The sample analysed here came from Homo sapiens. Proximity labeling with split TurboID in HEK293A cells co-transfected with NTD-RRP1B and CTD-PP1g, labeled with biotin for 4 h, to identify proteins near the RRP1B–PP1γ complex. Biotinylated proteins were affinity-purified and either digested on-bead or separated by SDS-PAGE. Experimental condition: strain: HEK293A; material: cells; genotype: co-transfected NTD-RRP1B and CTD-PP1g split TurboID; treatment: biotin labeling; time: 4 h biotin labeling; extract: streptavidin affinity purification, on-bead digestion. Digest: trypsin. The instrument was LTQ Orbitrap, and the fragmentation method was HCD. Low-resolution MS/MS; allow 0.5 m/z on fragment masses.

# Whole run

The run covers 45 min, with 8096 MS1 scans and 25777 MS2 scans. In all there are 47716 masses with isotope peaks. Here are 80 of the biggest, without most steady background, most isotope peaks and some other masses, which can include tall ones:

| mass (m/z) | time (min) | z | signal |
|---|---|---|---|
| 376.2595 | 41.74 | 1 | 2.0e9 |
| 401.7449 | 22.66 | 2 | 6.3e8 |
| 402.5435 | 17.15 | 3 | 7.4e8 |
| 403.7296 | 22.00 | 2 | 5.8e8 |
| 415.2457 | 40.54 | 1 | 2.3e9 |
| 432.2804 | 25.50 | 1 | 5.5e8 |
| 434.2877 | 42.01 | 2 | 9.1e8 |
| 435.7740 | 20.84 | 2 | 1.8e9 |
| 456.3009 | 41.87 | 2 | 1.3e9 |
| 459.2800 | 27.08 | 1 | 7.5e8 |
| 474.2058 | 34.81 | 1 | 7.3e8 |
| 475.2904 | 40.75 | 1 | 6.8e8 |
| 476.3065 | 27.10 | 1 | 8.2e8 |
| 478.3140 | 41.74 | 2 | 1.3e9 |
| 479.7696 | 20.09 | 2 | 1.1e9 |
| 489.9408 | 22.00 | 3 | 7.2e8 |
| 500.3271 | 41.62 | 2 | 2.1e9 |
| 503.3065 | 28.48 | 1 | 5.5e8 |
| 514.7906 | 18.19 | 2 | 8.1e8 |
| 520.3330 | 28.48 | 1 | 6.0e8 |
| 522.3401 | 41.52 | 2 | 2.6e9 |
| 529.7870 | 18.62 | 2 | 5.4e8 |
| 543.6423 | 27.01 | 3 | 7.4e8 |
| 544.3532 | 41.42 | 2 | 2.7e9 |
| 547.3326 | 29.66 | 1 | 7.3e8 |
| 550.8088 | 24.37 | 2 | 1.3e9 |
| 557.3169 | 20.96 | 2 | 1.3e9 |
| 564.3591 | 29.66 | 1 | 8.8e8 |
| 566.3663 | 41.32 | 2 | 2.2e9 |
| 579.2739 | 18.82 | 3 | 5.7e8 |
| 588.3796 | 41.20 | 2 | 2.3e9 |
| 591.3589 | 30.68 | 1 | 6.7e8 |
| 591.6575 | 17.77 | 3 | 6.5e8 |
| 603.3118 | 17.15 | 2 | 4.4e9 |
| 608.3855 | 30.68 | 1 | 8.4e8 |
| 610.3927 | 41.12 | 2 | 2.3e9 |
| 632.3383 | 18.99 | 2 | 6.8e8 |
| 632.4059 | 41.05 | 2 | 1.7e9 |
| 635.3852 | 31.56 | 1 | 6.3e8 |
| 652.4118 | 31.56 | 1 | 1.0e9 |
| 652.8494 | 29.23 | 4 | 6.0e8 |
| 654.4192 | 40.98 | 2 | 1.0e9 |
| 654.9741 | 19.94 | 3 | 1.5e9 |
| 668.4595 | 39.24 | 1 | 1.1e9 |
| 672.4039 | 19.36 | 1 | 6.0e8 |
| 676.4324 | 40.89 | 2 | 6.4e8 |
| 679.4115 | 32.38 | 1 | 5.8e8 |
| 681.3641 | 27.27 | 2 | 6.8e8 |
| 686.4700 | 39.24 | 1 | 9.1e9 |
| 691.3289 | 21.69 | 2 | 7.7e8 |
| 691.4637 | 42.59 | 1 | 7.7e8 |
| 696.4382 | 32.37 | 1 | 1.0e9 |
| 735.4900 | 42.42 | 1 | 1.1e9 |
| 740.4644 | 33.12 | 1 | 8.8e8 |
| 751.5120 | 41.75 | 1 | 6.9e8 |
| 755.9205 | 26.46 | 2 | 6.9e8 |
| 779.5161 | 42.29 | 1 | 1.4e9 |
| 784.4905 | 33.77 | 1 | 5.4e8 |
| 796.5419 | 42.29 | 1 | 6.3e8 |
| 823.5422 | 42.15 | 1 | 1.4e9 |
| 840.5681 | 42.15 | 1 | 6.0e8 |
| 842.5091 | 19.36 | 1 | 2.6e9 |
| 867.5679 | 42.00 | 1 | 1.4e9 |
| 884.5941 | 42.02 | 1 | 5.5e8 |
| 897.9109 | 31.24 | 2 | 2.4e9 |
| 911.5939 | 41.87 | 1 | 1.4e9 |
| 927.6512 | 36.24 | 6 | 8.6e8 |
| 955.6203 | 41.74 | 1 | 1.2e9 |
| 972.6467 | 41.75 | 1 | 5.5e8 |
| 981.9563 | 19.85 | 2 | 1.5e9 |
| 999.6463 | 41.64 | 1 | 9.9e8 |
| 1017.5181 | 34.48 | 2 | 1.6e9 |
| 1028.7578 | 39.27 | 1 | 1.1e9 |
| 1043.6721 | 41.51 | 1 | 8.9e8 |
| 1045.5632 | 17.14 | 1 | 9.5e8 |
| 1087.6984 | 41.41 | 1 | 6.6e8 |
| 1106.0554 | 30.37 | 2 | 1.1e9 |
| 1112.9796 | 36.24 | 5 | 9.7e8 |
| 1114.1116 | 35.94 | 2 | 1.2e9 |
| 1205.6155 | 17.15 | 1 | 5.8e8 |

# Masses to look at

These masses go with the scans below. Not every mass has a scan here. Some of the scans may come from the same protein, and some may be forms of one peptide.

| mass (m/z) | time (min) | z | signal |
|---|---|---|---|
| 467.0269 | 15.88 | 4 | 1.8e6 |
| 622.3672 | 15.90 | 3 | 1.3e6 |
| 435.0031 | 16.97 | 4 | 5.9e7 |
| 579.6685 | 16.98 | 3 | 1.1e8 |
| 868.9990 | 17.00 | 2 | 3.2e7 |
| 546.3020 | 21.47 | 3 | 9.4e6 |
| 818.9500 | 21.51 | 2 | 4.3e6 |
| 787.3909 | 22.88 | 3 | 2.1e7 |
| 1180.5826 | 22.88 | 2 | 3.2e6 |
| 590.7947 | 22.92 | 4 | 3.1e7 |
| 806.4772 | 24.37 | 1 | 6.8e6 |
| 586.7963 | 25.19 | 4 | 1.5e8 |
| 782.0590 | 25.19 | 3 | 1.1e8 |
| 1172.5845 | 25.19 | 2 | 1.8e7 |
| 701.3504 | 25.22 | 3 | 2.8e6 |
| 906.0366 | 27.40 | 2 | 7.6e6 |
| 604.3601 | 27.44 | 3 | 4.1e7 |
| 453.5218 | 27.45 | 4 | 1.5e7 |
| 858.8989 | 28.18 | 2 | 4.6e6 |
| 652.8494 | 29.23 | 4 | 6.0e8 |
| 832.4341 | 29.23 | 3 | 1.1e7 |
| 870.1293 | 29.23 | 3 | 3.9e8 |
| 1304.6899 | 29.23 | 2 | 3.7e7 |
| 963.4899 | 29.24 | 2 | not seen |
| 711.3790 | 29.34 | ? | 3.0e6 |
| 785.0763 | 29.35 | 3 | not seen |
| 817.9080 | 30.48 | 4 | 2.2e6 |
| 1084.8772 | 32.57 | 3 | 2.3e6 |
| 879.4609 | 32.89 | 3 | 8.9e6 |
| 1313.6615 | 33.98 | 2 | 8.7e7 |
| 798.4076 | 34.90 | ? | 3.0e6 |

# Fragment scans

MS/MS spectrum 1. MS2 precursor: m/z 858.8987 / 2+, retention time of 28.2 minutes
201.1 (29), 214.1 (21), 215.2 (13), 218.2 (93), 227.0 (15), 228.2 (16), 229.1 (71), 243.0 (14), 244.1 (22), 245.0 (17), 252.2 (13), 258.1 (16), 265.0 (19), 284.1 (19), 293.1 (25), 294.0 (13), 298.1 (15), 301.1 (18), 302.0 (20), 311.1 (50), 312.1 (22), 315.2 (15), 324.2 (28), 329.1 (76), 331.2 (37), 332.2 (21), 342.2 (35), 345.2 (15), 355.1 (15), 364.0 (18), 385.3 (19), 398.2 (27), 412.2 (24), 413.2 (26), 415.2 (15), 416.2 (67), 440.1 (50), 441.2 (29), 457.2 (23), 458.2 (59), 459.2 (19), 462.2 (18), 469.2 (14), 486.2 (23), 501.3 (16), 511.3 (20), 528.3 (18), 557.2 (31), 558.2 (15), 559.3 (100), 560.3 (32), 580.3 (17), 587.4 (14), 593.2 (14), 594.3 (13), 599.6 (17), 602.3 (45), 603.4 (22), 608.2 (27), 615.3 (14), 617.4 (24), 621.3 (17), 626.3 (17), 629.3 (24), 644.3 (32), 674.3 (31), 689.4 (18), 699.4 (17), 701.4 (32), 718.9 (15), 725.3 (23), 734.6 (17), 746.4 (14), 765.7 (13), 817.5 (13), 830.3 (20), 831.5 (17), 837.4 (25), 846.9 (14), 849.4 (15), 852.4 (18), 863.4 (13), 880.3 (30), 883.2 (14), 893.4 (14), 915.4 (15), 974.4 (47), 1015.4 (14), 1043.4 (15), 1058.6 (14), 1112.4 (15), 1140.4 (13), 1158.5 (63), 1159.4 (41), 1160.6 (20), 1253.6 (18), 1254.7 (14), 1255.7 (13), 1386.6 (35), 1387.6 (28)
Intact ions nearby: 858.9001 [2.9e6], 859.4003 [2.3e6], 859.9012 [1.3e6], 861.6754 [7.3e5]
Peptide: [Formyl]-QGDEVSVHYDPMIAK
Confidence: very likely, 90%
From: Methylcrotonoyl-CoA carboxylase subunit alpha, mitochondrial (MCCC1, Q96RQ3)
Ion assignments: [(201.1, "y2-NH3"), (214.1, "b2"), (218.2, "y2"), (301.1, "a3"), (311.1, "b3-H2O"), (329.1, "b3"), (331.2, "y3"), (440.1, "b4-H2O"), (458.2, "b4"), (459.2, "b4+i"), (462.2, "y4"), (557.2, "b5"), (558.2, "b5+i"), (559.3, "y5"), (560.3, "y5+i"), (626.3, "b6-H2O"), (644.3, "b6"), (674.3, "y6"), (725.3, "b7-H2O"), (837.4, "y7"), (863.4, "b8-NH3"), (880.3, "b8"), (974.4, "y8"), (1043.4, "b9"), (1140.4, "b10-H2O"), (1158.5, "b10"), (1159.4, "b10+i"), (1160.6, "y10"), (1386.6, "b12"), (1387.6, "b12+i")]

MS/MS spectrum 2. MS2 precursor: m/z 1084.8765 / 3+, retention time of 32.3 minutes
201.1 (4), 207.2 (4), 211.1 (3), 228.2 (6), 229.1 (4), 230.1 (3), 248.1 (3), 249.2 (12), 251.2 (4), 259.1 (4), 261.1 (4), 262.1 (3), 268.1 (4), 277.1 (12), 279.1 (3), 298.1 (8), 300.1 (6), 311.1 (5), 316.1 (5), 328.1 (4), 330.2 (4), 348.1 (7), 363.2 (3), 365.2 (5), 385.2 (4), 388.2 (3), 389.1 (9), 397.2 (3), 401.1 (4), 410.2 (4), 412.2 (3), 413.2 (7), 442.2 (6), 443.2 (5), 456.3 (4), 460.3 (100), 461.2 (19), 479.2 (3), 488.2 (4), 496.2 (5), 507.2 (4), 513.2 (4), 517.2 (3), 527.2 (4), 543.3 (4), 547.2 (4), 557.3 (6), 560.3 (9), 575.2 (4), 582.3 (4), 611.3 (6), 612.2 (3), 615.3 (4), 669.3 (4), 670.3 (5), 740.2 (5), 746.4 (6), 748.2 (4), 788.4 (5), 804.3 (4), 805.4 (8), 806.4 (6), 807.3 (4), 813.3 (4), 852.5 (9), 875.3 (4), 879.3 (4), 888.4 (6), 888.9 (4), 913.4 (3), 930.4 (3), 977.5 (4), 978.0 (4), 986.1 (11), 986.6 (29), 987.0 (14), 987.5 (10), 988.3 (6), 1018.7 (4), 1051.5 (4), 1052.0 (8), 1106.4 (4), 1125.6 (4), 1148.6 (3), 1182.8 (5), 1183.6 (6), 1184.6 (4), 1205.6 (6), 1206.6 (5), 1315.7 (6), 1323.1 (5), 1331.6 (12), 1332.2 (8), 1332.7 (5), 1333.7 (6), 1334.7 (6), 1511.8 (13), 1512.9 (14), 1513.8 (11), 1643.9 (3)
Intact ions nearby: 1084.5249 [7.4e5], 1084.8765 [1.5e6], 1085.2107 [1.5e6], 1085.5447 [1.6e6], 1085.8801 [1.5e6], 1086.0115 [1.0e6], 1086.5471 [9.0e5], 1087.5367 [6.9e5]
Peptide: IYAEDPSNNFMPVAGPLVHLSTPRADPSTR
Confidence: very likely, 90%
From: Methylcrotonoyl-CoA carboxylase subunit alpha, mitochondrial (MCCC1, Q96RQ3)
Ion assignments: [(249.2, "a2"), (277.1, "b2"), (330.2, "b3-H2O"), (348.1, "b3"), (363.2, "y3"), (442.2, "y4-H2O"), (460.3, "y4"), (461.2, "y4+i"), (557.3, "y5-H2O"), (575.2, "y5"), (852.5, "y16^2 or b16^2"), (986.1, "y19^2"), (1052.0, "y20^2"), (1331.6, "y25^2")]

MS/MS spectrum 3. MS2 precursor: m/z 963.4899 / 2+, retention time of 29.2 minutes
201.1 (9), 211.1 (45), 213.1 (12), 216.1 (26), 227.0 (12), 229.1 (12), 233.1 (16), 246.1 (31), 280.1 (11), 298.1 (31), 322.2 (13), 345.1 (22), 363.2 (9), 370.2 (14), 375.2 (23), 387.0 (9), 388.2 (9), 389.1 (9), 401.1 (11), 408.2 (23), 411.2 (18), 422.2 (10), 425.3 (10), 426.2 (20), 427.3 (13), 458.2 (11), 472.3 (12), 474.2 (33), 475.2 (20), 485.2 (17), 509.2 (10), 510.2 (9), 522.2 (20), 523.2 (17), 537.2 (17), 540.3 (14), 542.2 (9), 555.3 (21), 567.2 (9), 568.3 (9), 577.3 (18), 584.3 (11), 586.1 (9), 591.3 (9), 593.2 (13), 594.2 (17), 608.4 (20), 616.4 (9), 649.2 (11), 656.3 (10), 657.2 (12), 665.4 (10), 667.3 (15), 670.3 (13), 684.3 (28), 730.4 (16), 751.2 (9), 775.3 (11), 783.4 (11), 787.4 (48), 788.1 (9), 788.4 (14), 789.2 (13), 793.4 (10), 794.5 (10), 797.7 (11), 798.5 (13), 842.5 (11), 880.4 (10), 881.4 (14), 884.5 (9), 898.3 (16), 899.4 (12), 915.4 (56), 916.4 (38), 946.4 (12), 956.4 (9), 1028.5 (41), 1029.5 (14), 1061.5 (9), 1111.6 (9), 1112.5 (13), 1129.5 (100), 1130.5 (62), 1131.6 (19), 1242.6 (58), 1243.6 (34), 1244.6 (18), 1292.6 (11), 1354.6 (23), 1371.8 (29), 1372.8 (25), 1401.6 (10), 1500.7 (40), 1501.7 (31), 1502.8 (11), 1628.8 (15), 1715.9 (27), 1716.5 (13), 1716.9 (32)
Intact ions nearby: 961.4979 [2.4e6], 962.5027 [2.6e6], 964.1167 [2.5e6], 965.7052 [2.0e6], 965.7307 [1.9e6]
Peptide: PLSQEEITLQGHAFEAR
Confidence: near certain, 99%
From: Methylcrotonoyl-CoA carboxylase subunit alpha, mitochondrial (MCCC1, Q96RQ3)
Ion assignments: [(211.1, "b2"), (229.1, "y2-NH3"), (246.1, "y2"), (280.1, "b3-H2O"), (298.1, "b3"), (375.2, "y3"), (408.2, "b4-H2O"), (426.2, "b4"), (458.2, "y8^2"), (522.2, "y4"), (537.2, "b5-H2O"), (555.3, "b5"), (593.2, "y5"), (656.3, "a6"), (667.3, "b6-NH3"), (684.3, "b6"), (730.4, "y6"), (787.4, "y7"), (880.4, "b8-H2O"), (881.4, "b8-NH3"), (898.3, "b8"), (899.4, "b8+i"), (915.4, "y8"), (916.4, "y8+i"), (1028.5, "y9"), (1029.5, "y9+i"), (1111.6, "y10-H2O or a10"), (1112.5, "y10-NH3"), (1129.5, "y10"), (1130.5, "y10+i"), (1242.6, "y11"), (1243.6, "y11+i"), (1354.6, "y12-NH3"), (1371.8, "y12"), (1372.8, "y12+i"), (1500.7, "y13"), (1501.7, "y13+i"), (1628.8, "y14"), (1715.9, "y15")]

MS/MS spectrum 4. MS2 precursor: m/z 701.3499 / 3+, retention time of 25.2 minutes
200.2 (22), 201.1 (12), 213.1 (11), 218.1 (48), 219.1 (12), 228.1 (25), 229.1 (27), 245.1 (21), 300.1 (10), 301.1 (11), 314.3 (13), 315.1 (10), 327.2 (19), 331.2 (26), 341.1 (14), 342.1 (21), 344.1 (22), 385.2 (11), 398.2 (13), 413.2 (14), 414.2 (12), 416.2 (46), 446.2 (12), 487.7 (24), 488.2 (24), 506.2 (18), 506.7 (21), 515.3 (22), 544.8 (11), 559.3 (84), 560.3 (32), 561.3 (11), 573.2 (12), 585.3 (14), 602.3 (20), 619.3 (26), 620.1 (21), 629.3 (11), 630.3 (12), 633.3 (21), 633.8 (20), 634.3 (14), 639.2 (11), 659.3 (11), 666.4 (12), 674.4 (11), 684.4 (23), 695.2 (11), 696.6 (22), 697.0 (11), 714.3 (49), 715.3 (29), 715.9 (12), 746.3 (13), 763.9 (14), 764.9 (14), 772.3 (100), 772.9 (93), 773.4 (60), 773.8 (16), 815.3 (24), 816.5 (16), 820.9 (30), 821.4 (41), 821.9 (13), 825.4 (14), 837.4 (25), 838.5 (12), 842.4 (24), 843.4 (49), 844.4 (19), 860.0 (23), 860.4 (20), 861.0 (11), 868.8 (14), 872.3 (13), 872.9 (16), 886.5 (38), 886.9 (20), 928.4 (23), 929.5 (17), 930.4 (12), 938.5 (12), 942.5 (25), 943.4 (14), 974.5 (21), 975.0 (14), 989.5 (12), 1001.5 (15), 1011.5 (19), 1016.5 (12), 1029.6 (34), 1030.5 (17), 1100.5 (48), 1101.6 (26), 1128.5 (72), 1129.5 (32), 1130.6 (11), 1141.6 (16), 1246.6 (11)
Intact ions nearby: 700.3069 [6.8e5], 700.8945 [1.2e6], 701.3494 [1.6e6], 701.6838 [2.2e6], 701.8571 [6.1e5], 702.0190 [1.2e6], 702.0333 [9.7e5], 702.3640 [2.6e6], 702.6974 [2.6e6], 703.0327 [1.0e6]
Compared with scan 1, this peptide measures about 385.25 Da heavier. Recurring here: scan 1's y2, y3, y5, y6, y7 and y8. Moved by the same mass: that scan's b3 to 714.3 (b7 here), b4 to 843.4 (b8 here), b5 to 942.5 (b9 here), b6 to 1029.6 (b10 here).
Peptide: TGVRQGDEVSVHYDPMIAK
Confidence: near certain, 99%
From: Methylcrotonoyl-CoA carboxylase subunit alpha, mitochondrial (MCCC1, Q96RQ3)
Ion assignments: [(200.2, "y2-H2O"), (218.1, "y2"), (300.1, "b6^2"), (331.2, "y3"), (559.3, "y5"), (560.3, "y5+i"), (630.3, "y11^2"), (633.3, "b12^2"), (674.4, "y6"), (714.3, "b7"), (715.3, "b7+i"), (772.3, "b14^2"), (821.4, "b15^2"), (825.4, "b8-H2O"), (837.4, "y7"), (838.5, "y7+i"), (843.4, "b8"), (844.4, "b8+i"), (886.5, "b16^2"), (942.5, "b9"), (943.4, "b9+i"), (974.5, "y8"), (1011.5, "b10-H2O"), (1029.6, "b10"), (1030.5, "b10+i"), (1128.5, "b11"), (1129.5, "b11+i")]

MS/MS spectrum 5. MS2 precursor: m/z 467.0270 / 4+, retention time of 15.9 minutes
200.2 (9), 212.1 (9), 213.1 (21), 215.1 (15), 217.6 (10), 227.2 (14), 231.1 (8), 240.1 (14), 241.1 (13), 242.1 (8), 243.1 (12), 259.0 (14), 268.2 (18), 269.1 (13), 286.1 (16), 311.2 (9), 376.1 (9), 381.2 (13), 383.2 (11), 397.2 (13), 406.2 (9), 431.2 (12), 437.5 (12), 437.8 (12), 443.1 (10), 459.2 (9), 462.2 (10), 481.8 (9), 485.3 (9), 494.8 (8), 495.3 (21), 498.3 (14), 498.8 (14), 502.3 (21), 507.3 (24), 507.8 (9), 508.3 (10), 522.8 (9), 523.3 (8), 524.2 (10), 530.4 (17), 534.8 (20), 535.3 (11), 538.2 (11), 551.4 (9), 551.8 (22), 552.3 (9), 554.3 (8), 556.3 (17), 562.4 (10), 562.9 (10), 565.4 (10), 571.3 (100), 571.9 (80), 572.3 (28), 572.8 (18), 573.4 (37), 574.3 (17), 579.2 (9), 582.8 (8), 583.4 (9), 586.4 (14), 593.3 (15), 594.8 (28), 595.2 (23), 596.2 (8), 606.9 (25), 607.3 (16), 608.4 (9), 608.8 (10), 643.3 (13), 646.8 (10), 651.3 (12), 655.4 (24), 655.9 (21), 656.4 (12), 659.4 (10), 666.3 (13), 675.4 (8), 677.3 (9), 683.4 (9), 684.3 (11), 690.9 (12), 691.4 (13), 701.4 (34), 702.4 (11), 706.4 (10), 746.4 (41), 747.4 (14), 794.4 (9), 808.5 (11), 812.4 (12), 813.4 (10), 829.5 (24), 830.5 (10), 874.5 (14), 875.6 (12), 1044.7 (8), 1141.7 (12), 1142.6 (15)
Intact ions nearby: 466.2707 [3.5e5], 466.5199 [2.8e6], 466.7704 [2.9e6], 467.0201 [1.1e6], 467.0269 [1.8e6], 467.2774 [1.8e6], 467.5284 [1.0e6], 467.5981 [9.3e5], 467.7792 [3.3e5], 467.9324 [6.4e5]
Peptide: IIEEAPAPGIKSEVRKK
Confidence: near certain, 99%
From: Methylcrotonoyl-CoA carboxylase subunit alpha, mitochondrial (MCCC1, Q96RQ3)
Ion assignments: [(227.2, "b2"), (431.2, "y3"), (485.3, "b4"), (522.8, "y9^2"), (530.4, "y4"), (556.3, "b5"), (571.3, "y10^2"), (606.9, "y11^2"), (655.4, "y12^2"), (659.4, "y5"), (690.9, "y13^2"), (706.4, "b7-H2O"), (746.4, "y6"), (747.4, "y6+i"), (874.5, "y7"), (1044.7, "y9"), (1141.7, "y10")]

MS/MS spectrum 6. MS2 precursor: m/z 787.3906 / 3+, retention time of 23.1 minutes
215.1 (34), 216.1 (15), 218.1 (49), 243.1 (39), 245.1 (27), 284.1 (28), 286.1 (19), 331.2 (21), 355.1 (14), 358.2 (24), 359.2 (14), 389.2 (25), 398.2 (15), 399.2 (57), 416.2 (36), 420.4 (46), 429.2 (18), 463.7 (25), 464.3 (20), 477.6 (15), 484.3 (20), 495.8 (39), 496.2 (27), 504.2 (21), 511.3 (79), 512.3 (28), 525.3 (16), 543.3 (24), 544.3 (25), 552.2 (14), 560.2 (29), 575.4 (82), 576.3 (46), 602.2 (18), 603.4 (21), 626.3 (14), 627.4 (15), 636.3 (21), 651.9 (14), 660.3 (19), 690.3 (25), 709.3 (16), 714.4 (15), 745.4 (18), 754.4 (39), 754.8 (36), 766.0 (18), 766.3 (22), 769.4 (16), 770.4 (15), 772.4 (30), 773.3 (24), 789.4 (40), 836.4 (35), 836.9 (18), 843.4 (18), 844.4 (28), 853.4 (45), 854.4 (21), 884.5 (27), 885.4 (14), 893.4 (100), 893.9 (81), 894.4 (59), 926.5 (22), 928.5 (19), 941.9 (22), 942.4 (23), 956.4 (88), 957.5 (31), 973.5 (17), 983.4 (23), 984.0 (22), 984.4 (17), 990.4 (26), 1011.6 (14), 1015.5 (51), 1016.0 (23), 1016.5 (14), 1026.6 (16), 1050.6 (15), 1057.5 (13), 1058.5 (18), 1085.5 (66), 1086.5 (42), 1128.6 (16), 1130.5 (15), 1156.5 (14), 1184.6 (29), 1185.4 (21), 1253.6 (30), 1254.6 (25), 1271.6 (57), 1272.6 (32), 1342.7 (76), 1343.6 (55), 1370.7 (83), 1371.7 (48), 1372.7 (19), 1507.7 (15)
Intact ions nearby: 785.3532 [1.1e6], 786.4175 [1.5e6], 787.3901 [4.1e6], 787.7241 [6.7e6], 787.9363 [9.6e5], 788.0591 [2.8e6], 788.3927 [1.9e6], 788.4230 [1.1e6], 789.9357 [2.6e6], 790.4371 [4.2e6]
Relative to scan 4, this peptide measures about 258.12 Da heavier. The peaks in common include scan 4's y2 and y3. Shifted by that mass, divided by the ion's charge: scan 4's b16^2 to 1015.5 (b18^2 here).
Peptide: IETGVRQGDEVSVHYDPM[Oxidation]IAK
Confidence: near certain, 99%
From: Methylcrotonoyl-CoA carboxylase subunit alpha, mitochondrial (MCCC1, Q96RQ3)
Ion assignments: [(215.1, "a2"), (218.1, "y2"), (243.1, "b2"), (331.2, "y3"), (495.8, "y8^2"), (543.3, "b10^2"), (575.4, "y5"), (627.4, "b12-H2O^2"), (636.3, "b12^2"), (690.3, "y6"), (745.4, "b14-H2O^2"), (754.4, "b14^2"), (836.4, "b15^2 or y7-NH3"), (853.4, "y7"), (854.4, "y7+i"), (884.5, "b16-H2O^2"), (893.4, "b16^2"), (928.5, "a9"), (942.4, "b17^2"), (956.4, "b9"), (957.5, "b9+i"), (973.5, "y8-NH3"), (990.4, "y8"), (1015.5, "b18^2"), (1085.5, "b10"), (1086.5, "b10+i"), (1184.6, "b11"), (1185.4, "b11+i"), (1253.6, "b12-H2O"), (1254.6, "b12-H2O+i"), (1271.6, "b12"), (1272.6, "b12+i"), (1370.7, "b13"), (1371.7, "b13+i"), (1507.7, "b14")]

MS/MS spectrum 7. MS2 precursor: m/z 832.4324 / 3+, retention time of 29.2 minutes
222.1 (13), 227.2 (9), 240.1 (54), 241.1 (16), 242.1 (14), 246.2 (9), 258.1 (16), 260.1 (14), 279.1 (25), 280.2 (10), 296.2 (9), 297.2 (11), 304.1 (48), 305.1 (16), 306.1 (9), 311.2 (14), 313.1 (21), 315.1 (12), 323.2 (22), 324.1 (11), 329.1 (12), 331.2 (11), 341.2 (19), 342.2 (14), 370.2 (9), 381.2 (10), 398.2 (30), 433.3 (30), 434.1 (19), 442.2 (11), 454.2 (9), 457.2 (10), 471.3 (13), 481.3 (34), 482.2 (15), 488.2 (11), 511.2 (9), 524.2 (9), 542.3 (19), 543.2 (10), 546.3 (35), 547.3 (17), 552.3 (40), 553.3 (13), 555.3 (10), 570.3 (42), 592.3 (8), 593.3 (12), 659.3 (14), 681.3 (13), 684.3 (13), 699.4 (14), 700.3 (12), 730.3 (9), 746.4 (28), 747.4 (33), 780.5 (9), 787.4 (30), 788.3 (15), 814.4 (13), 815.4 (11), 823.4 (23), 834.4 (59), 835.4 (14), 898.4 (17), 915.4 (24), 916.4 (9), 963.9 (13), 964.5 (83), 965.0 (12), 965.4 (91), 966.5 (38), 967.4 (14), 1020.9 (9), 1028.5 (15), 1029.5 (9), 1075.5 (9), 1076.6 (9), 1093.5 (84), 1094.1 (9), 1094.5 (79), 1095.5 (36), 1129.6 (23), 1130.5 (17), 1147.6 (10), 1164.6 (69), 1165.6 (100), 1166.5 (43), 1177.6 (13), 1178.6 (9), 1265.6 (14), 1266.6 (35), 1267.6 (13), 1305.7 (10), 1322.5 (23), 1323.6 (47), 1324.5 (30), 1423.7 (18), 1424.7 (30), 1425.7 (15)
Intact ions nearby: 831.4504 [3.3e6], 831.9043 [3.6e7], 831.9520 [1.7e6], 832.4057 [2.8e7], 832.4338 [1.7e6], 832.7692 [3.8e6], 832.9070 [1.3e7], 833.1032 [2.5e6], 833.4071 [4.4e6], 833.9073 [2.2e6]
Relative to scan 3, the neutral mass is about 569.31 Da heavier. The peaks in common include that scan's y2, y5, y6, y7, y8, y9 and y10. Moved by the same mass: scan 3's b2 to 780.5 (b8 here).
Peptide: AAGEKIPLSQEEITLQGHAFEAR
Confidence: very likely, 90%
From: Methylcrotonoyl-CoA carboxylase subunit alpha, mitochondrial (MCCC1, Q96RQ3)
Ion assignments: [(246.2, "y2"), (311.2, "b4-H2O"), (329.1, "b4"), (457.2, "b5"), (552.3, "b6-H2O"), (553.3, "b6-H2O+i"), (570.3, "b6"), (593.3, "y5"), (684.3, "b13^2"), (730.3, "y6"), (780.5, "b8"), (787.4, "y7"), (788.3, "y7+i"), (898.4, "y8-NH3"), (915.4, "y8"), (916.4, "y8+i"), (963.9, "y17^2"), (1028.5, "y9"), (1029.5, "y9+i"), (1129.6, "y10"), (1130.5, "y10+i")]

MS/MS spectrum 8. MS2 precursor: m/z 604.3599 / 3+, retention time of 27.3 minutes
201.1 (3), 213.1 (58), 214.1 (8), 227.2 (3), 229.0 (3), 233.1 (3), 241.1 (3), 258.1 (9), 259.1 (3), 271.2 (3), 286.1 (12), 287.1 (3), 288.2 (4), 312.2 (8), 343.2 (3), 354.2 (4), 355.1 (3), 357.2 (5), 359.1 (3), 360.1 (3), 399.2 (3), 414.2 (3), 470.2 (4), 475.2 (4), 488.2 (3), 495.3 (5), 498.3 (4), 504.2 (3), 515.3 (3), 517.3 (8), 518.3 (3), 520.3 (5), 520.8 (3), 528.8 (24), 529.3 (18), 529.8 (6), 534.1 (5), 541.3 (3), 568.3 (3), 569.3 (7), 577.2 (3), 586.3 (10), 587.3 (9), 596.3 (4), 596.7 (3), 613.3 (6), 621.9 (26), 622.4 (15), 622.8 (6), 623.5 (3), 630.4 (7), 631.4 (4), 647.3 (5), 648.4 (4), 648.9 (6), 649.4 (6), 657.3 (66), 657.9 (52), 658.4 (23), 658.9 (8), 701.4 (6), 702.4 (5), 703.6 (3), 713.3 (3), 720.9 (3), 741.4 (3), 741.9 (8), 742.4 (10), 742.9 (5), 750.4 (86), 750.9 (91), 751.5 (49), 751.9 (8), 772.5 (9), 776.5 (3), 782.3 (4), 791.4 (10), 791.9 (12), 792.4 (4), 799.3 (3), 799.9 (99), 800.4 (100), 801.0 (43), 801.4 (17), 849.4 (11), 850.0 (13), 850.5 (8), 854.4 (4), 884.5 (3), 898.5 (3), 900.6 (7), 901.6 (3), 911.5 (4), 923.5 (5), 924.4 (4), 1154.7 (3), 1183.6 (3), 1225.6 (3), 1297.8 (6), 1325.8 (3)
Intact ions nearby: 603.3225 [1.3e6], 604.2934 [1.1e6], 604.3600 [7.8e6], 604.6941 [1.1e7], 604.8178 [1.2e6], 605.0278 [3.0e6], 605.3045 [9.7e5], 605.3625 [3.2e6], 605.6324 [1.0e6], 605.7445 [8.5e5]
Peptide: LVVWAADRQAALTKLR
Confidence: near certain, 99%
From: Methylcrotonoyl-CoA carboxylase subunit alpha, mitochondrial (MCCC1, Q96RQ3)
Ion assignments: [(213.1, "b2"), (288.2, "y2"), (312.2, "b3"), (498.3, "b4"), (517.3, "y4"), (518.3, "y4+i"), (528.8, "y9^2"), (569.3, "b5"), (586.3, "y10^2"), (621.9, "y11^2"), (630.4, "y5"), (657.3, "y12^2"), (701.4, "y6"), (741.9, "y13-H2O^2 or y13-NH3^2"), (750.9, "y13^2"), (772.5, "y7"), (791.4, "y14-H2O^2 or y14-NH3^2"), (800.4, "y14^2"), (850.0, "y15^2"), (900.6, "y8"), (901.6, "y8+i"), (911.5, "b8")]

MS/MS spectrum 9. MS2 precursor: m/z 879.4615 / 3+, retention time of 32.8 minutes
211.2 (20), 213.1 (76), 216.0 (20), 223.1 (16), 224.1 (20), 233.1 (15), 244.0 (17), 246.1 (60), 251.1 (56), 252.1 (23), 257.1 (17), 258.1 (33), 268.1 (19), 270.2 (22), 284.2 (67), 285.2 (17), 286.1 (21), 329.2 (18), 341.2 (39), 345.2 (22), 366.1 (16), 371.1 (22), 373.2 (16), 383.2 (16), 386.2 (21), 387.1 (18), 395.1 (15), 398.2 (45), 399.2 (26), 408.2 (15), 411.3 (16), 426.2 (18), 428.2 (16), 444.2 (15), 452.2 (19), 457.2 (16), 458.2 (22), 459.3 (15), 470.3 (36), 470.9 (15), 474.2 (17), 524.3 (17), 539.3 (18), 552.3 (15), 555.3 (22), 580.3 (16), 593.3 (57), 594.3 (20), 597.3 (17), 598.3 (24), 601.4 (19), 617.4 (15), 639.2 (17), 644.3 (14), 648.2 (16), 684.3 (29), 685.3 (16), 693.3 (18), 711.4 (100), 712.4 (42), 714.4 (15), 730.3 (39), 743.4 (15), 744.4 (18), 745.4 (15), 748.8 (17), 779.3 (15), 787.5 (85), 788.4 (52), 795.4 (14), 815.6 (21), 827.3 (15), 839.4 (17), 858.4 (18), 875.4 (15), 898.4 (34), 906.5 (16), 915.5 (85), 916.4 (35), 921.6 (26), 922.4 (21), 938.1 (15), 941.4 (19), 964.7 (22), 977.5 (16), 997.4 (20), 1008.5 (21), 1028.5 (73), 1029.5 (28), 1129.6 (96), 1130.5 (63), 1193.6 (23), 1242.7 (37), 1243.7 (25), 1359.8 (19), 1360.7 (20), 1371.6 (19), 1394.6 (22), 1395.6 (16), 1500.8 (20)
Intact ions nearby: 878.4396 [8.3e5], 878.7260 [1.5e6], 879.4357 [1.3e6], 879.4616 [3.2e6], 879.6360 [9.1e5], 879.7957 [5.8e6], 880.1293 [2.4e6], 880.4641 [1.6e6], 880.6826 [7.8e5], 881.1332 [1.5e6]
Relative to scan 7, this peptide measures about 141.09 Da heavier. Shared peaks include that scan's y2, y5, y6, y7, y8, y9 and y10. Moved by the same mass: scan 7's b4 to 470.3 (b5 here), b5 to 598.3 (b6 here), b6 to 711.4 (b7 here), b8 to 921.6 (b9 here).
Peptide: [Formyl]-IAAGEKIPLSQEEITLQGHAFEAR
Confidence: very likely, 90%
From: Methylcrotonoyl-CoA carboxylase subunit alpha, mitochondrial (MCCC1, Q96RQ3)
Ion assignments: [(213.1, "b2"), (246.1, "y2"), (284.2, "b3"), (341.2, "b4"), (458.2, "y8^2 or y12^3"), (470.3, "b5"), (580.3, "b6-H2O"), (593.3, "y5"), (594.3, "y5+i"), (598.3, "b6"), (711.4, "b7"), (712.4, "b7+i"), (730.3, "y6"), (787.5, "y7"), (788.4, "y7+i"), (858.4, "y15^2"), (898.4, "y8-NH3"), (915.5, "y8"), (916.4, "y8+i"), (921.6, "b9"), (1008.5, "b10"), (1028.5, "y9"), (1029.5, "y9+i"), (1129.6, "y10"), (1130.5, "y10+i"), (1242.7, "y11"), (1243.7, "y11+i"), (1371.6, "y12"), (1394.6, "b13"), (1395.6, "b13+i"), (1500.8, "y13")]

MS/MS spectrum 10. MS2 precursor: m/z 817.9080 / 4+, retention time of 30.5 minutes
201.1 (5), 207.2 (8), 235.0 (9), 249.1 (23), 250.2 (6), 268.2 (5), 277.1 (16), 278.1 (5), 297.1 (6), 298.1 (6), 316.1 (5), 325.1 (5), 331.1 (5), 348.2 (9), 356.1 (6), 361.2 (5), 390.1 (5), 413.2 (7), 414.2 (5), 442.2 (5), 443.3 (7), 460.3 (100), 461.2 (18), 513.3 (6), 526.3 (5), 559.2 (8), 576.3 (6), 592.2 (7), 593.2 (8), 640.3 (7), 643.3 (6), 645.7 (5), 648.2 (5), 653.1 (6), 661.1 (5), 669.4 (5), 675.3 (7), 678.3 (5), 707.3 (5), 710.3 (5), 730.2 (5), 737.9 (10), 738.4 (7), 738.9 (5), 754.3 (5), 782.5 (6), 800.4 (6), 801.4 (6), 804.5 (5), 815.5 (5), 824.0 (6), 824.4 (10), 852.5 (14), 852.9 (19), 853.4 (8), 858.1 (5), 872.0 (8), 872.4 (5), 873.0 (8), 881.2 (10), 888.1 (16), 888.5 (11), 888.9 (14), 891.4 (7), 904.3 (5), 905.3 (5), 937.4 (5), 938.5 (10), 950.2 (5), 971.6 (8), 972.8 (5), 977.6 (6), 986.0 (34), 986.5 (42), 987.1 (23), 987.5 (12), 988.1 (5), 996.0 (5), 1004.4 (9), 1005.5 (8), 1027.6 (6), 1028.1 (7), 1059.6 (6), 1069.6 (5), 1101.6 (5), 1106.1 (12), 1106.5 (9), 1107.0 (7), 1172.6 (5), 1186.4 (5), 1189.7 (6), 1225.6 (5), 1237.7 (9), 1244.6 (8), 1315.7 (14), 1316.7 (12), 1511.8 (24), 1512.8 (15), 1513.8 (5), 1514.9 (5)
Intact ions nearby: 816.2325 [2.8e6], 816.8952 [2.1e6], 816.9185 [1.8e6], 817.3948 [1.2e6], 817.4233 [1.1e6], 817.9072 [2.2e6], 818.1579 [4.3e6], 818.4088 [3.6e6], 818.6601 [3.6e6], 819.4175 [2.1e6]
Against scan 2, this peptide measures about 16.00 Da heavier. Recurring here: that scan's b2, b3, y4 and y19^2. Shifted by that mass, divided by the ion's charge: that scan's y20^2 to 1059.6.
Peptide: IYAEDPSNNFM[Oxidation]PVAGPLVHLSTPRADPSTR
Confidence: very likely, 90%
From: Methylcrotonoyl-CoA carboxylase subunit alpha, mitochondrial (MCCC1, Q96RQ3)
Ion assignments: [(249.1, "a2"), (277.1, "b2"), (348.2, "b3"), (442.2, "y4-H2O"), (460.3, "y4"), (461.2, "y4+i"), (592.2, "b5"), (824.4, "y15^2"), (852.9, "y16^2"), (872.4, "b8-H2O"), (888.1, "y17^2"), (986.5, "y19^2"), (1004.4, "b9"), (1005.5, "b9+i"), (1059.6, "y20^2"), (1069.6, "y10-H2O")]

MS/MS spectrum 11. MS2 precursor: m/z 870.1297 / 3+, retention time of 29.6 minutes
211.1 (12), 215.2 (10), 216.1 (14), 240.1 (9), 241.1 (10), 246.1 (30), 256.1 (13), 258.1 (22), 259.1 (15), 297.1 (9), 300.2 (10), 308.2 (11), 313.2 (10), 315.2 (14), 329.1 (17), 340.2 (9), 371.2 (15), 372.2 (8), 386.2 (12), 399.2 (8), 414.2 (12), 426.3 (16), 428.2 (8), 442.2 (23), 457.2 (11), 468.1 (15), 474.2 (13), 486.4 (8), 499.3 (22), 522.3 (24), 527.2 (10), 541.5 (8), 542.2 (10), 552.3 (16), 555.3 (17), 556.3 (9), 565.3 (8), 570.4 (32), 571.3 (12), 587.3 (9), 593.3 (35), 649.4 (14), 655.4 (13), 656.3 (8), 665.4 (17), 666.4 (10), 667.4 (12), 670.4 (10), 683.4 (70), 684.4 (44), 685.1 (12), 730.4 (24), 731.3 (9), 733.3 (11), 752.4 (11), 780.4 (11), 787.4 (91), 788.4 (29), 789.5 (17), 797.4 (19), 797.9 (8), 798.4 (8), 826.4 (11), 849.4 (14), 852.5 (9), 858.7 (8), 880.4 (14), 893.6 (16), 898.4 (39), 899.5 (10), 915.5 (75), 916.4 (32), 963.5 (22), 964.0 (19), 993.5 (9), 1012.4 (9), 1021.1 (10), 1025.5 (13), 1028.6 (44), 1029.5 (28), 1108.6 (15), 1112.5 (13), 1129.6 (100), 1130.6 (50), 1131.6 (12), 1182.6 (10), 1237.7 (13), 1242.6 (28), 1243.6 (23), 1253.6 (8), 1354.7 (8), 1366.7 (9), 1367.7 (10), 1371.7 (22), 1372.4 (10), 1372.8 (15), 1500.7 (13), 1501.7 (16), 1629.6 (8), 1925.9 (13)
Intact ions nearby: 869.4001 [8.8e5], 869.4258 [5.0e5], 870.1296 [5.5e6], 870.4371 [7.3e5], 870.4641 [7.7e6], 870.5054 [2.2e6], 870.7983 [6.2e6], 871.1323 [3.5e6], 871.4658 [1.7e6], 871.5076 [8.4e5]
Relative to scan 9, this peptide measures about 28.00 Da lighter. The peaks in common include that scan's y7, y8, y9, y10, y11, y12, y13 and y15^2. Moved by the same mass: that scan's b3 to 256.1, b4 to 313.2, b5 to 442.2, b6 to 570.4, b7 to 683.4.
Peptide: IAAGEKIPLSQEEITLQGHAFEAR
Confidence: near certain, 99%
From: Methylcrotonoyl-CoA carboxylase subunit alpha, mitochondrial (MCCC1, Q96RQ3)
Ion assignments: [(246.1, "y2"), (256.1, "b3"), (297.1, "y5^2"), (313.2, "b4"), (414.2, "a5"), (442.2, "b5"), (522.3, "y4"), (565.3, "y10^2"), (570.4, "b6"), (571.3, "b6+i"), (593.3, "y5"), (655.4, "a7"), (665.4, "b7-H2O"), (683.4, "b7"), (730.4, "y6"), (731.3, "y6+i"), (752.4, "a8"), (780.4, "b8"), (787.4, "y7"), (788.4, "y7+i"), (858.7, "y15^2"), (893.6, "b9"), (898.4, "y8-NH3"), (899.5, "y8-NH3+i"), (915.5, "y8"), (916.4, "y8+i"), (964.0, "y17^2"), (1028.6, "y9"), (1029.5, "y9+i"), (1108.6, "b11 or b21-H2O^2"), (1129.6, "y10"), (1130.6, "y10+i"), (1237.7, "b12"), (1242.6, "y11"), (1243.6, "y11+i"), (1354.7, "y12-NH3"), (1366.7, "b13"), (1367.7, "b13+i"), (1371.7, "y12"), (1500.7, "y13"), (1925.9, "y17")]

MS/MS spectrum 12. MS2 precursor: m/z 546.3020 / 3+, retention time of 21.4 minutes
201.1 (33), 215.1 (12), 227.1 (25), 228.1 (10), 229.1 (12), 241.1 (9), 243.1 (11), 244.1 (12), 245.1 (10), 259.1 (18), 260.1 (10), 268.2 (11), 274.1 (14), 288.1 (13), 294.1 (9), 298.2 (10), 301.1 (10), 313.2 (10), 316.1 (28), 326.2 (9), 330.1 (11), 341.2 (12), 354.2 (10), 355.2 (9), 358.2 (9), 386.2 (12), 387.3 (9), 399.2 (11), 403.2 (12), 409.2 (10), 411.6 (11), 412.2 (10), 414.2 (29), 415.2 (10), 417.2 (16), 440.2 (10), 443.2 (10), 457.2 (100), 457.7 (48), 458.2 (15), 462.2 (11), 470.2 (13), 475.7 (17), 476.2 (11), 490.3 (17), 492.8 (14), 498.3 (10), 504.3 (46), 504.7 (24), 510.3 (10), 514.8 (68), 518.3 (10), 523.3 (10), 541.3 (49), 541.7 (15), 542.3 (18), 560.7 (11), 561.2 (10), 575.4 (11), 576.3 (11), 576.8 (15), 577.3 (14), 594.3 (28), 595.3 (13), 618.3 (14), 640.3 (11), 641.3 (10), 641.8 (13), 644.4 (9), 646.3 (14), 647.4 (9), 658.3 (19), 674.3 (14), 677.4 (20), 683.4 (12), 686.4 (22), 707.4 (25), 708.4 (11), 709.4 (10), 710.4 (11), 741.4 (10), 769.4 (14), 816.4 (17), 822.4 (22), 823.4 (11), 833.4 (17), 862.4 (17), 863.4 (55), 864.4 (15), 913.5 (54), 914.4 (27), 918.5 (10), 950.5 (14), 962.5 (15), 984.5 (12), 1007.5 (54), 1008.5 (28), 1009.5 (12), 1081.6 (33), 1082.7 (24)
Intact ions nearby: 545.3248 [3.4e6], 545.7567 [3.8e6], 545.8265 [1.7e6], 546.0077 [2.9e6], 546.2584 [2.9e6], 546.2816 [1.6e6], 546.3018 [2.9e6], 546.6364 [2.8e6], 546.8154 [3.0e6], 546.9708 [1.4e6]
Compared with scan 5, this peptide measures about 228.19 Da lighter. Recurring here: that scan's b2. Moved by the same mass, divided by the ion's charge: scan 5's y6 to 518.3 (y4 here), y7 to 646.3 (y5 here), y9 to 816.4 (y7 here), y10 to 913.5 (y8 here), y10^2 to 457.2 (y8^2 here).
Peptide: IIEEAPAPGIKS[Formyl]EVR
Confidence: very likely, 85%
Other possibilities: something unlisted, long shot, 15%
From: Methylcrotonoyl-CoA carboxylase subunit alpha, mitochondrial (MCCC1, Q96RQ3)
Ion assignments: [(227.1, "b2"), (274.1, "y2"), (403.2, "y3"), (457.2, "y8^2"), (492.8, "y9^2"), (518.3, "y4"), (541.3, "y10^2"), (576.8, "y11^2"), (646.3, "y5"), (816.4, "y7"), (913.5, "y8"), (914.4, "y8+i"), (984.5, "y9"), (1081.6, "y10"), (1082.7, "y10+i")]

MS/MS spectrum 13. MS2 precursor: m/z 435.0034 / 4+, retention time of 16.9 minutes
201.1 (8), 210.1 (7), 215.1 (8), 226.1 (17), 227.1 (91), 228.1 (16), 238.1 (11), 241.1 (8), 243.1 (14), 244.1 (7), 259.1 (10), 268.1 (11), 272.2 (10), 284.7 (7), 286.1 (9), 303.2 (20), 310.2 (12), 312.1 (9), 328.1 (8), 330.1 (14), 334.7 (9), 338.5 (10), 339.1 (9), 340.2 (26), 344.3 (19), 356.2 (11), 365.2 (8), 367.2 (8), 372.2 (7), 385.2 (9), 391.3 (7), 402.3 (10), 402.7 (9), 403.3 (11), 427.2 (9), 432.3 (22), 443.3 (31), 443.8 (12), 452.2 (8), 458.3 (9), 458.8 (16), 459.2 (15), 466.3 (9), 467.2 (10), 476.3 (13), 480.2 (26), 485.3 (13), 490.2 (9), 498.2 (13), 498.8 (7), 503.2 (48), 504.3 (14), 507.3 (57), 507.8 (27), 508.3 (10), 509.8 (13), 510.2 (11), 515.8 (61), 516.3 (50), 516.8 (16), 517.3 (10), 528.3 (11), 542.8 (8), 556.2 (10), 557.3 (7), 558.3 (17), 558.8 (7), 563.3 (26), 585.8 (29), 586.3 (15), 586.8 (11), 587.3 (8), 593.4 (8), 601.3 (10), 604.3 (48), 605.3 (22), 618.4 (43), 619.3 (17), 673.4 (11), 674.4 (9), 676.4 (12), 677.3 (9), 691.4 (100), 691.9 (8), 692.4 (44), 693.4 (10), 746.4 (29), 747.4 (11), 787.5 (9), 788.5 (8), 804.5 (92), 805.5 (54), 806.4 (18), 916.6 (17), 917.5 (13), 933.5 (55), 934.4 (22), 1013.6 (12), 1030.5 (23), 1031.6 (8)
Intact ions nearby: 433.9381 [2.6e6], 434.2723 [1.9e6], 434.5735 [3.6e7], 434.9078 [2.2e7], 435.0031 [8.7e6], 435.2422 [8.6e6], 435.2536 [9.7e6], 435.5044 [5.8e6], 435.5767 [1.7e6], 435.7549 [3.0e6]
Relative to scan 5, the neutral mass is about 128.09 Da lighter. Shared peaks include that scan's b2, b4 and b5. Shifted by that mass: that scan's y3 to 303.2 (y2 here), y4 to 402.3 (y3 here), y6 to 618.4 (y5 here), y7 to 746.4 (y6 here), y9 to 916.6 (y8 here).
Peptide: IIEEAPAPGIKSEVRK
Confidence: near certain, 99%
From: Methylcrotonoyl-CoA carboxylase subunit alpha, mitochondrial (MCCC1, Q96RQ3)
Ion assignments: [(227.1, "b2"), (303.2, "y2"), (328.1, "a3"), (356.2, "b3"), (402.3, "y3"), (458.8, "y8^2"), (467.2, "b4-H2O"), (485.3, "b4"), (507.3, "y9^2"), (542.8, "y10^2"), (556.2, "b5"), (618.4, "y5"), (619.3, "y5+i"), (691.4, "y13^2"), (746.4, "y6"), (747.4, "y6+i"), (916.6, "y8"), (917.5, "y8+i"), (1013.6, "y9")]

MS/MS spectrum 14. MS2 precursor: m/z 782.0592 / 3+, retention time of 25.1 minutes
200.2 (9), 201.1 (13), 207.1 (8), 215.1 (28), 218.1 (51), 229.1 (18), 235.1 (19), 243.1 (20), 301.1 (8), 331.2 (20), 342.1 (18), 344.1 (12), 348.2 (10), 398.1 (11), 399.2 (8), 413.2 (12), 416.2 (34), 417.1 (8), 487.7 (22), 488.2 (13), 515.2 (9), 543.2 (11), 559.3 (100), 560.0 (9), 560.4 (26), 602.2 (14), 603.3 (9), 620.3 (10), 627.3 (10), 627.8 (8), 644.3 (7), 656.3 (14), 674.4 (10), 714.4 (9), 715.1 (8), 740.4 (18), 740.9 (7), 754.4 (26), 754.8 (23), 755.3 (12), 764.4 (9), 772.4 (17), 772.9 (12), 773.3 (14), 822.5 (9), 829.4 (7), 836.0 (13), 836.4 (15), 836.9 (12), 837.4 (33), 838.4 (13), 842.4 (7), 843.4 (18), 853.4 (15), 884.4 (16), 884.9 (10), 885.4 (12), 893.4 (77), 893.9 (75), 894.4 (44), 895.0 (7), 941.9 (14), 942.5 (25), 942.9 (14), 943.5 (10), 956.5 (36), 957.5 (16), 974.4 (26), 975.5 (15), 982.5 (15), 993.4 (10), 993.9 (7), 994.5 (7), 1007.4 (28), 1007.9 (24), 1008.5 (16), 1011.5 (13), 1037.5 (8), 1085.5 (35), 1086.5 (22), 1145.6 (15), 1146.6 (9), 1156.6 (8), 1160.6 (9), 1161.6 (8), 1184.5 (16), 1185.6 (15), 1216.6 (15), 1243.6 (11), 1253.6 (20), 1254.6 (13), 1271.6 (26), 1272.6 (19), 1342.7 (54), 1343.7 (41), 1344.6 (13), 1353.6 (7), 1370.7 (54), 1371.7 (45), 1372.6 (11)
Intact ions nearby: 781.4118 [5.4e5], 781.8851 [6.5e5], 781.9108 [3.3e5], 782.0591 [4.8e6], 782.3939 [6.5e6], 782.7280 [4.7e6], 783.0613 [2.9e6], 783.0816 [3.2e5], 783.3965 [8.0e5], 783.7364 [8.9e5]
Against scan 6, the neutral mass is about 15.99 Da lighter. The peaks in common include scan 6's b10^2, b11, b12, b13, b14^2, b16^2, y2 and y3. Moved by the same mass, divided by the ion's charge: that scan's b18^2 to 1007.4, y5 to 559.3, y6 to 674.4, y7 to 837.4, y8 to 974.4.
Peptide: IETGVRQGDEVSVHYDPMIAK
Confidence: near certain, 99%
From: Methylcrotonoyl-CoA carboxylase subunit alpha, mitochondrial (MCCC1, Q96RQ3)
Ion assignments: [(201.1, "y2-NH3 or b4^2"), (215.1, "a2"), (218.1, "y2"), (243.1, "b2"), (331.2, "y3"), (344.1, "b3"), (487.7, "y8^2"), (543.2, "b10^2"), (559.3, "y5"), (627.3, "b12-H2O^2"), (656.3, "b6"), (674.4, "y6"), (754.4, "b14^2"), (836.0, "b15^2 or y15-H2O^2"), (837.4, "y7"), (838.4, "y7+i"), (884.4, "b16-H2O^2"), (893.4, "b16^2"), (941.9, "b17^2"), (956.5, "b9"), (974.4, "y8"), (975.5, "y8+i"), (1007.4, "b18^2"), (1085.5, "b10"), (1086.5, "b10+i"), (1156.6, "a11"), (1160.6, "y10"), (1184.5, "b11"), (1185.6, "b11+i"), (1253.6, "b12-H2O"), (1254.6, "b12-H2O+i"), (1271.6, "b12"), (1272.6, "b12+i"), (1353.6, "b13-NH3"), (1370.7, "b13"), (1371.7, "b13+i")]

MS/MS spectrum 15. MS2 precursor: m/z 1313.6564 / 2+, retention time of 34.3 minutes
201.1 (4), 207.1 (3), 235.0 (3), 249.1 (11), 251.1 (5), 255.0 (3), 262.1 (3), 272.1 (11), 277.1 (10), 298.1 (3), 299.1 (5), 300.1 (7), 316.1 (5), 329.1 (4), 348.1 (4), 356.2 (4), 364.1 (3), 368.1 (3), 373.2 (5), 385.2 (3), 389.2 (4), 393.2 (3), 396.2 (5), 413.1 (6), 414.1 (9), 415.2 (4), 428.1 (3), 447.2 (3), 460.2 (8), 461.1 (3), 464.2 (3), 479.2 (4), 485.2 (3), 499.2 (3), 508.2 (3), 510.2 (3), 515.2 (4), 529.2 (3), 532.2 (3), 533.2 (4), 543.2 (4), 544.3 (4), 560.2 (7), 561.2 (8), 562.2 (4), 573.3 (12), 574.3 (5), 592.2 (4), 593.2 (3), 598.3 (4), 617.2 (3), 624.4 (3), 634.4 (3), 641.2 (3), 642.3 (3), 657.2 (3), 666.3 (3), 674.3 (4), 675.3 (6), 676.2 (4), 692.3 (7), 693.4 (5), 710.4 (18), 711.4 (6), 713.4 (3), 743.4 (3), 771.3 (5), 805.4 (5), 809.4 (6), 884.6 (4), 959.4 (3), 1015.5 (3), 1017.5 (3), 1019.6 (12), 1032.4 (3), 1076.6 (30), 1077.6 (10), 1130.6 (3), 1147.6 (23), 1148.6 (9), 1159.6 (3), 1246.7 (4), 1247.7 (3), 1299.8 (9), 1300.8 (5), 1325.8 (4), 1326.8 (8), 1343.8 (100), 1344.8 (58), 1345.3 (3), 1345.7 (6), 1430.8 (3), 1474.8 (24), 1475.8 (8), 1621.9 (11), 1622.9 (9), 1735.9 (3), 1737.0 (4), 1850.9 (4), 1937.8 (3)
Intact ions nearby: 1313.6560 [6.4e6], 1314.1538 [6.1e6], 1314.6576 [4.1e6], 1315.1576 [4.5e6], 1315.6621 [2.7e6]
Peptide: IYAEDPSN[Deamidated]NFMPVAGPLVHLSTPR
Confidence: toss-up, 40%
Other possibilities: IYAEDPSNN[Deamidated]FMPVAGPLVHLSTPR, long shot, 35%; IYAEDPSNNFMPVAGPLVHLSTPR with an M+1 precursor, long shot, 15%
From: Methylcrotonoyl-CoA carboxylase subunit alpha, mitochondrial (MCCC1, Q96RQ3)
Ion assignments, taking the likeliest candidate: [(249.1, "a2"), (272.1, "y2"), (277.1, "b2"), (348.1, "b3"), (356.2, "y3-NH3"), (373.2, "y3"), (460.2, "y4"), (573.3, "y5"), (592.2, "b5"), (692.3, "y6-H2O"), (710.4, "y6"), (711.4, "y6+i"), (809.4, "y7"), (1019.6, "y9"), (1076.6, "y10"), (1077.6, "y10+i"), (1130.6, "y11-NH3"), (1147.6, "y11"), (1148.6, "y11+i"), (1246.7, "y12"), (1247.7, "y12+i"), (1325.8, "y13-H2O"), (1326.8, "y13-NH3"), (1343.8, "y13"), (1344.8, "y13+i"), (1474.8, "y14"), (1475.8, "y14+i"), (1621.9, "y15"), (1622.9, "y15+i"), (1735.9, "y16"), (1737.0, "y16+i"), (1850.9, "y17")]

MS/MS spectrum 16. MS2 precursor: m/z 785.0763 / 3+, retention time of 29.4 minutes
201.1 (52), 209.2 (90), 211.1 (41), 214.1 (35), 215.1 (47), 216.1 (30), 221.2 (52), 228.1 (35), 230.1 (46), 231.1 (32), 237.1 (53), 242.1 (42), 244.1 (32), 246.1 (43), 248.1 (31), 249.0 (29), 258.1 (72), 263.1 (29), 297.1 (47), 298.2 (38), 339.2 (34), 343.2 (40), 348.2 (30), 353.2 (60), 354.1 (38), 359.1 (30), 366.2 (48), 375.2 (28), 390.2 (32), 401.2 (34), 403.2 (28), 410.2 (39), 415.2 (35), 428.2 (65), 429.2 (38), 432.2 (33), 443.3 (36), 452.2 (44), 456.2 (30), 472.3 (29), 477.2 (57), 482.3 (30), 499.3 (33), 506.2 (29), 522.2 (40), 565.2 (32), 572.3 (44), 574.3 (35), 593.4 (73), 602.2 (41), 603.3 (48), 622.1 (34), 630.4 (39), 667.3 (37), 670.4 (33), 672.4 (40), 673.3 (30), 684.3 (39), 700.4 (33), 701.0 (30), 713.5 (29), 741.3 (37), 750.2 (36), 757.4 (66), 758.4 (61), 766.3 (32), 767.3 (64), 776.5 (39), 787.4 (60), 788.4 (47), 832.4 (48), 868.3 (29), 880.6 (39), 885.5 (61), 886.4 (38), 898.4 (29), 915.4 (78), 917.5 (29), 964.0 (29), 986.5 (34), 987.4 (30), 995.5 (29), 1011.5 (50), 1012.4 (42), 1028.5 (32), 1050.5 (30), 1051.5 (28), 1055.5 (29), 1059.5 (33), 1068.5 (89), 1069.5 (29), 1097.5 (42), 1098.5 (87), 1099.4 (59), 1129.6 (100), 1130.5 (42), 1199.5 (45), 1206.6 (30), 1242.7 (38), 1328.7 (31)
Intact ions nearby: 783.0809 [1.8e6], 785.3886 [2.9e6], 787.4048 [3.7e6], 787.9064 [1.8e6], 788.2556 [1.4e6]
Relative to scan 7, this peptide measures about 142.07 Da lighter. Recurring here: scan 7's y2, y5, y7, y8, y9, y10 and y17^2. Moved by the same mass: scan 7's b6 to 428.2 (b4 here).
Peptide: GEKIPLSQEEITLQGHAFEAR
Confidence: near certain, 99%
From: Methylcrotonoyl-CoA carboxylase subunit alpha, mitochondrial (MCCC1, Q96RQ3)
Ion assignments: [(228.1, "y2-H2O"), (246.1, "y2"), (263.1, "b5^2"), (375.2, "y3"), (428.2, "b4"), (522.2, "y4"), (565.2, "y10^2"), (593.4, "y5"), (622.1, "y11^2"), (787.4, "y7"), (898.4, "y8-NH3"), (915.4, "y8"), (964.0, "y17^2"), (1028.5, "y9"), (1129.6, "y10"), (1130.5, "y10+i"), (1242.7, "y11")]

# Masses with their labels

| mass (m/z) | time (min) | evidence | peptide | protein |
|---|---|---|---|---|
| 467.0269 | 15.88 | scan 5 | IIEEAPAPGIKSEVRKK | MCCC1 |
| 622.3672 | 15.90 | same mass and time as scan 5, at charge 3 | IIEEAPAPGIKSEVRKK | MCCC1 |
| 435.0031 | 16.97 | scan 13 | IIEEAPAPGIKSEVRK | MCCC1 |
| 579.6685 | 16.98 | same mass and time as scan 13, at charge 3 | IIEEAPAPGIKSEVRK | MCCC1 |
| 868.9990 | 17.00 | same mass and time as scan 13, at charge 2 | IIEEAPAPGIKSEVRK | MCCC1 |
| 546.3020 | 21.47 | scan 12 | IIEEAPAPGIKS[Formyl]EVR | MCCC1 |
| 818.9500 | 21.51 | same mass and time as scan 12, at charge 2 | IIEEAPAPGIKS[Formyl]EVR | MCCC1 |
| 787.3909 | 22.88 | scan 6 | IETGVRQGDEVSVHYDPM[Oxidation]IAK | MCCC1 |
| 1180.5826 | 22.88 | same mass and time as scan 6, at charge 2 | IETGVRQGDEVSVHYDPM[Oxidation]IAK | MCCC1 |
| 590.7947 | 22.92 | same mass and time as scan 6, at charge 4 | IETGVRQGDEVSVHYDPM[Oxidation]IAK | MCCC1 |
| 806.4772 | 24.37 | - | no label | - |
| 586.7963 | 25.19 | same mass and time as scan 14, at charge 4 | IETGVRQGDEVSVHYDPMIAK | MCCC1 |
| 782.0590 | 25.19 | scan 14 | IETGVRQGDEVSVHYDPMIAK | MCCC1 |
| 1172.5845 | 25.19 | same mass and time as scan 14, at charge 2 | IETGVRQGDEVSVHYDPMIAK | MCCC1 |
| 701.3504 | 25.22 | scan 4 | TGVRQGDEVSVHYDPMIAK | MCCC1 |
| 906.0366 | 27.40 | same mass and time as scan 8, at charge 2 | LVVWAADRQAALTKLR | MCCC1 |
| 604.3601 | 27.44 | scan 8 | LVVWAADRQAALTKLR | MCCC1 |
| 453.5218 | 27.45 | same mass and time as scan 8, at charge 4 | LVVWAADRQAALTKLR | MCCC1 |
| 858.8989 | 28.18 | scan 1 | [Formyl]-QGDEVSVHYDPMIAK | MCCC1 |
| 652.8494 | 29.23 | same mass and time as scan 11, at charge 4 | IAAGEKIPLSQEEITLQGHAFEAR | MCCC1 |
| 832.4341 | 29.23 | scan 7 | AAGEKIPLSQEEITLQGHAFEAR | MCCC1 |
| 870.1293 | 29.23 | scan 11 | IAAGEKIPLSQEEITLQGHAFEAR | MCCC1 |
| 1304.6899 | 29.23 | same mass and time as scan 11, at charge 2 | IAAGEKIPLSQEEITLQGHAFEAR | MCCC1 |
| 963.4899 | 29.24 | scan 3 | PLSQEEITLQGHAFEAR | MCCC1 |
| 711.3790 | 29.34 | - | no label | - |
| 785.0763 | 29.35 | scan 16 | GEKIPLSQEEITLQGHAFEAR | MCCC1 |
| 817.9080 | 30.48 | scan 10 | IYAEDPSNNFM[Oxidation]PVAGPLVHLSTPRADPSTR | MCCC1 |
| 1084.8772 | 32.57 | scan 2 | IYAEDPSNNFMPVAGPLVHLSTPRADPSTR | MCCC1 |
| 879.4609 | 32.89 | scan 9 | [Formyl]-IAAGEKIPLSQEEITLQGHAFEAR | MCCC1 |
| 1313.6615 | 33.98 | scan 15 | IYAEDPSN[Deamidated]NFMPVAGPLVHLSTPR (modification uncertain) | MCCC1 |
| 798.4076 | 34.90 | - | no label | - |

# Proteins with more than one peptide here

- Scans 1, 2, 3, 4, 5, 6, 7, 8, 9, 10, 11, 12, 13, 14, 15 and 16: 13 peptides of Methylcrotonoyl-CoA carboxylase subunit alpha, mitochondrial (MCCC1, Q96RQ3). These scans cover residues 285-301 and 362-452 of its 725 residues.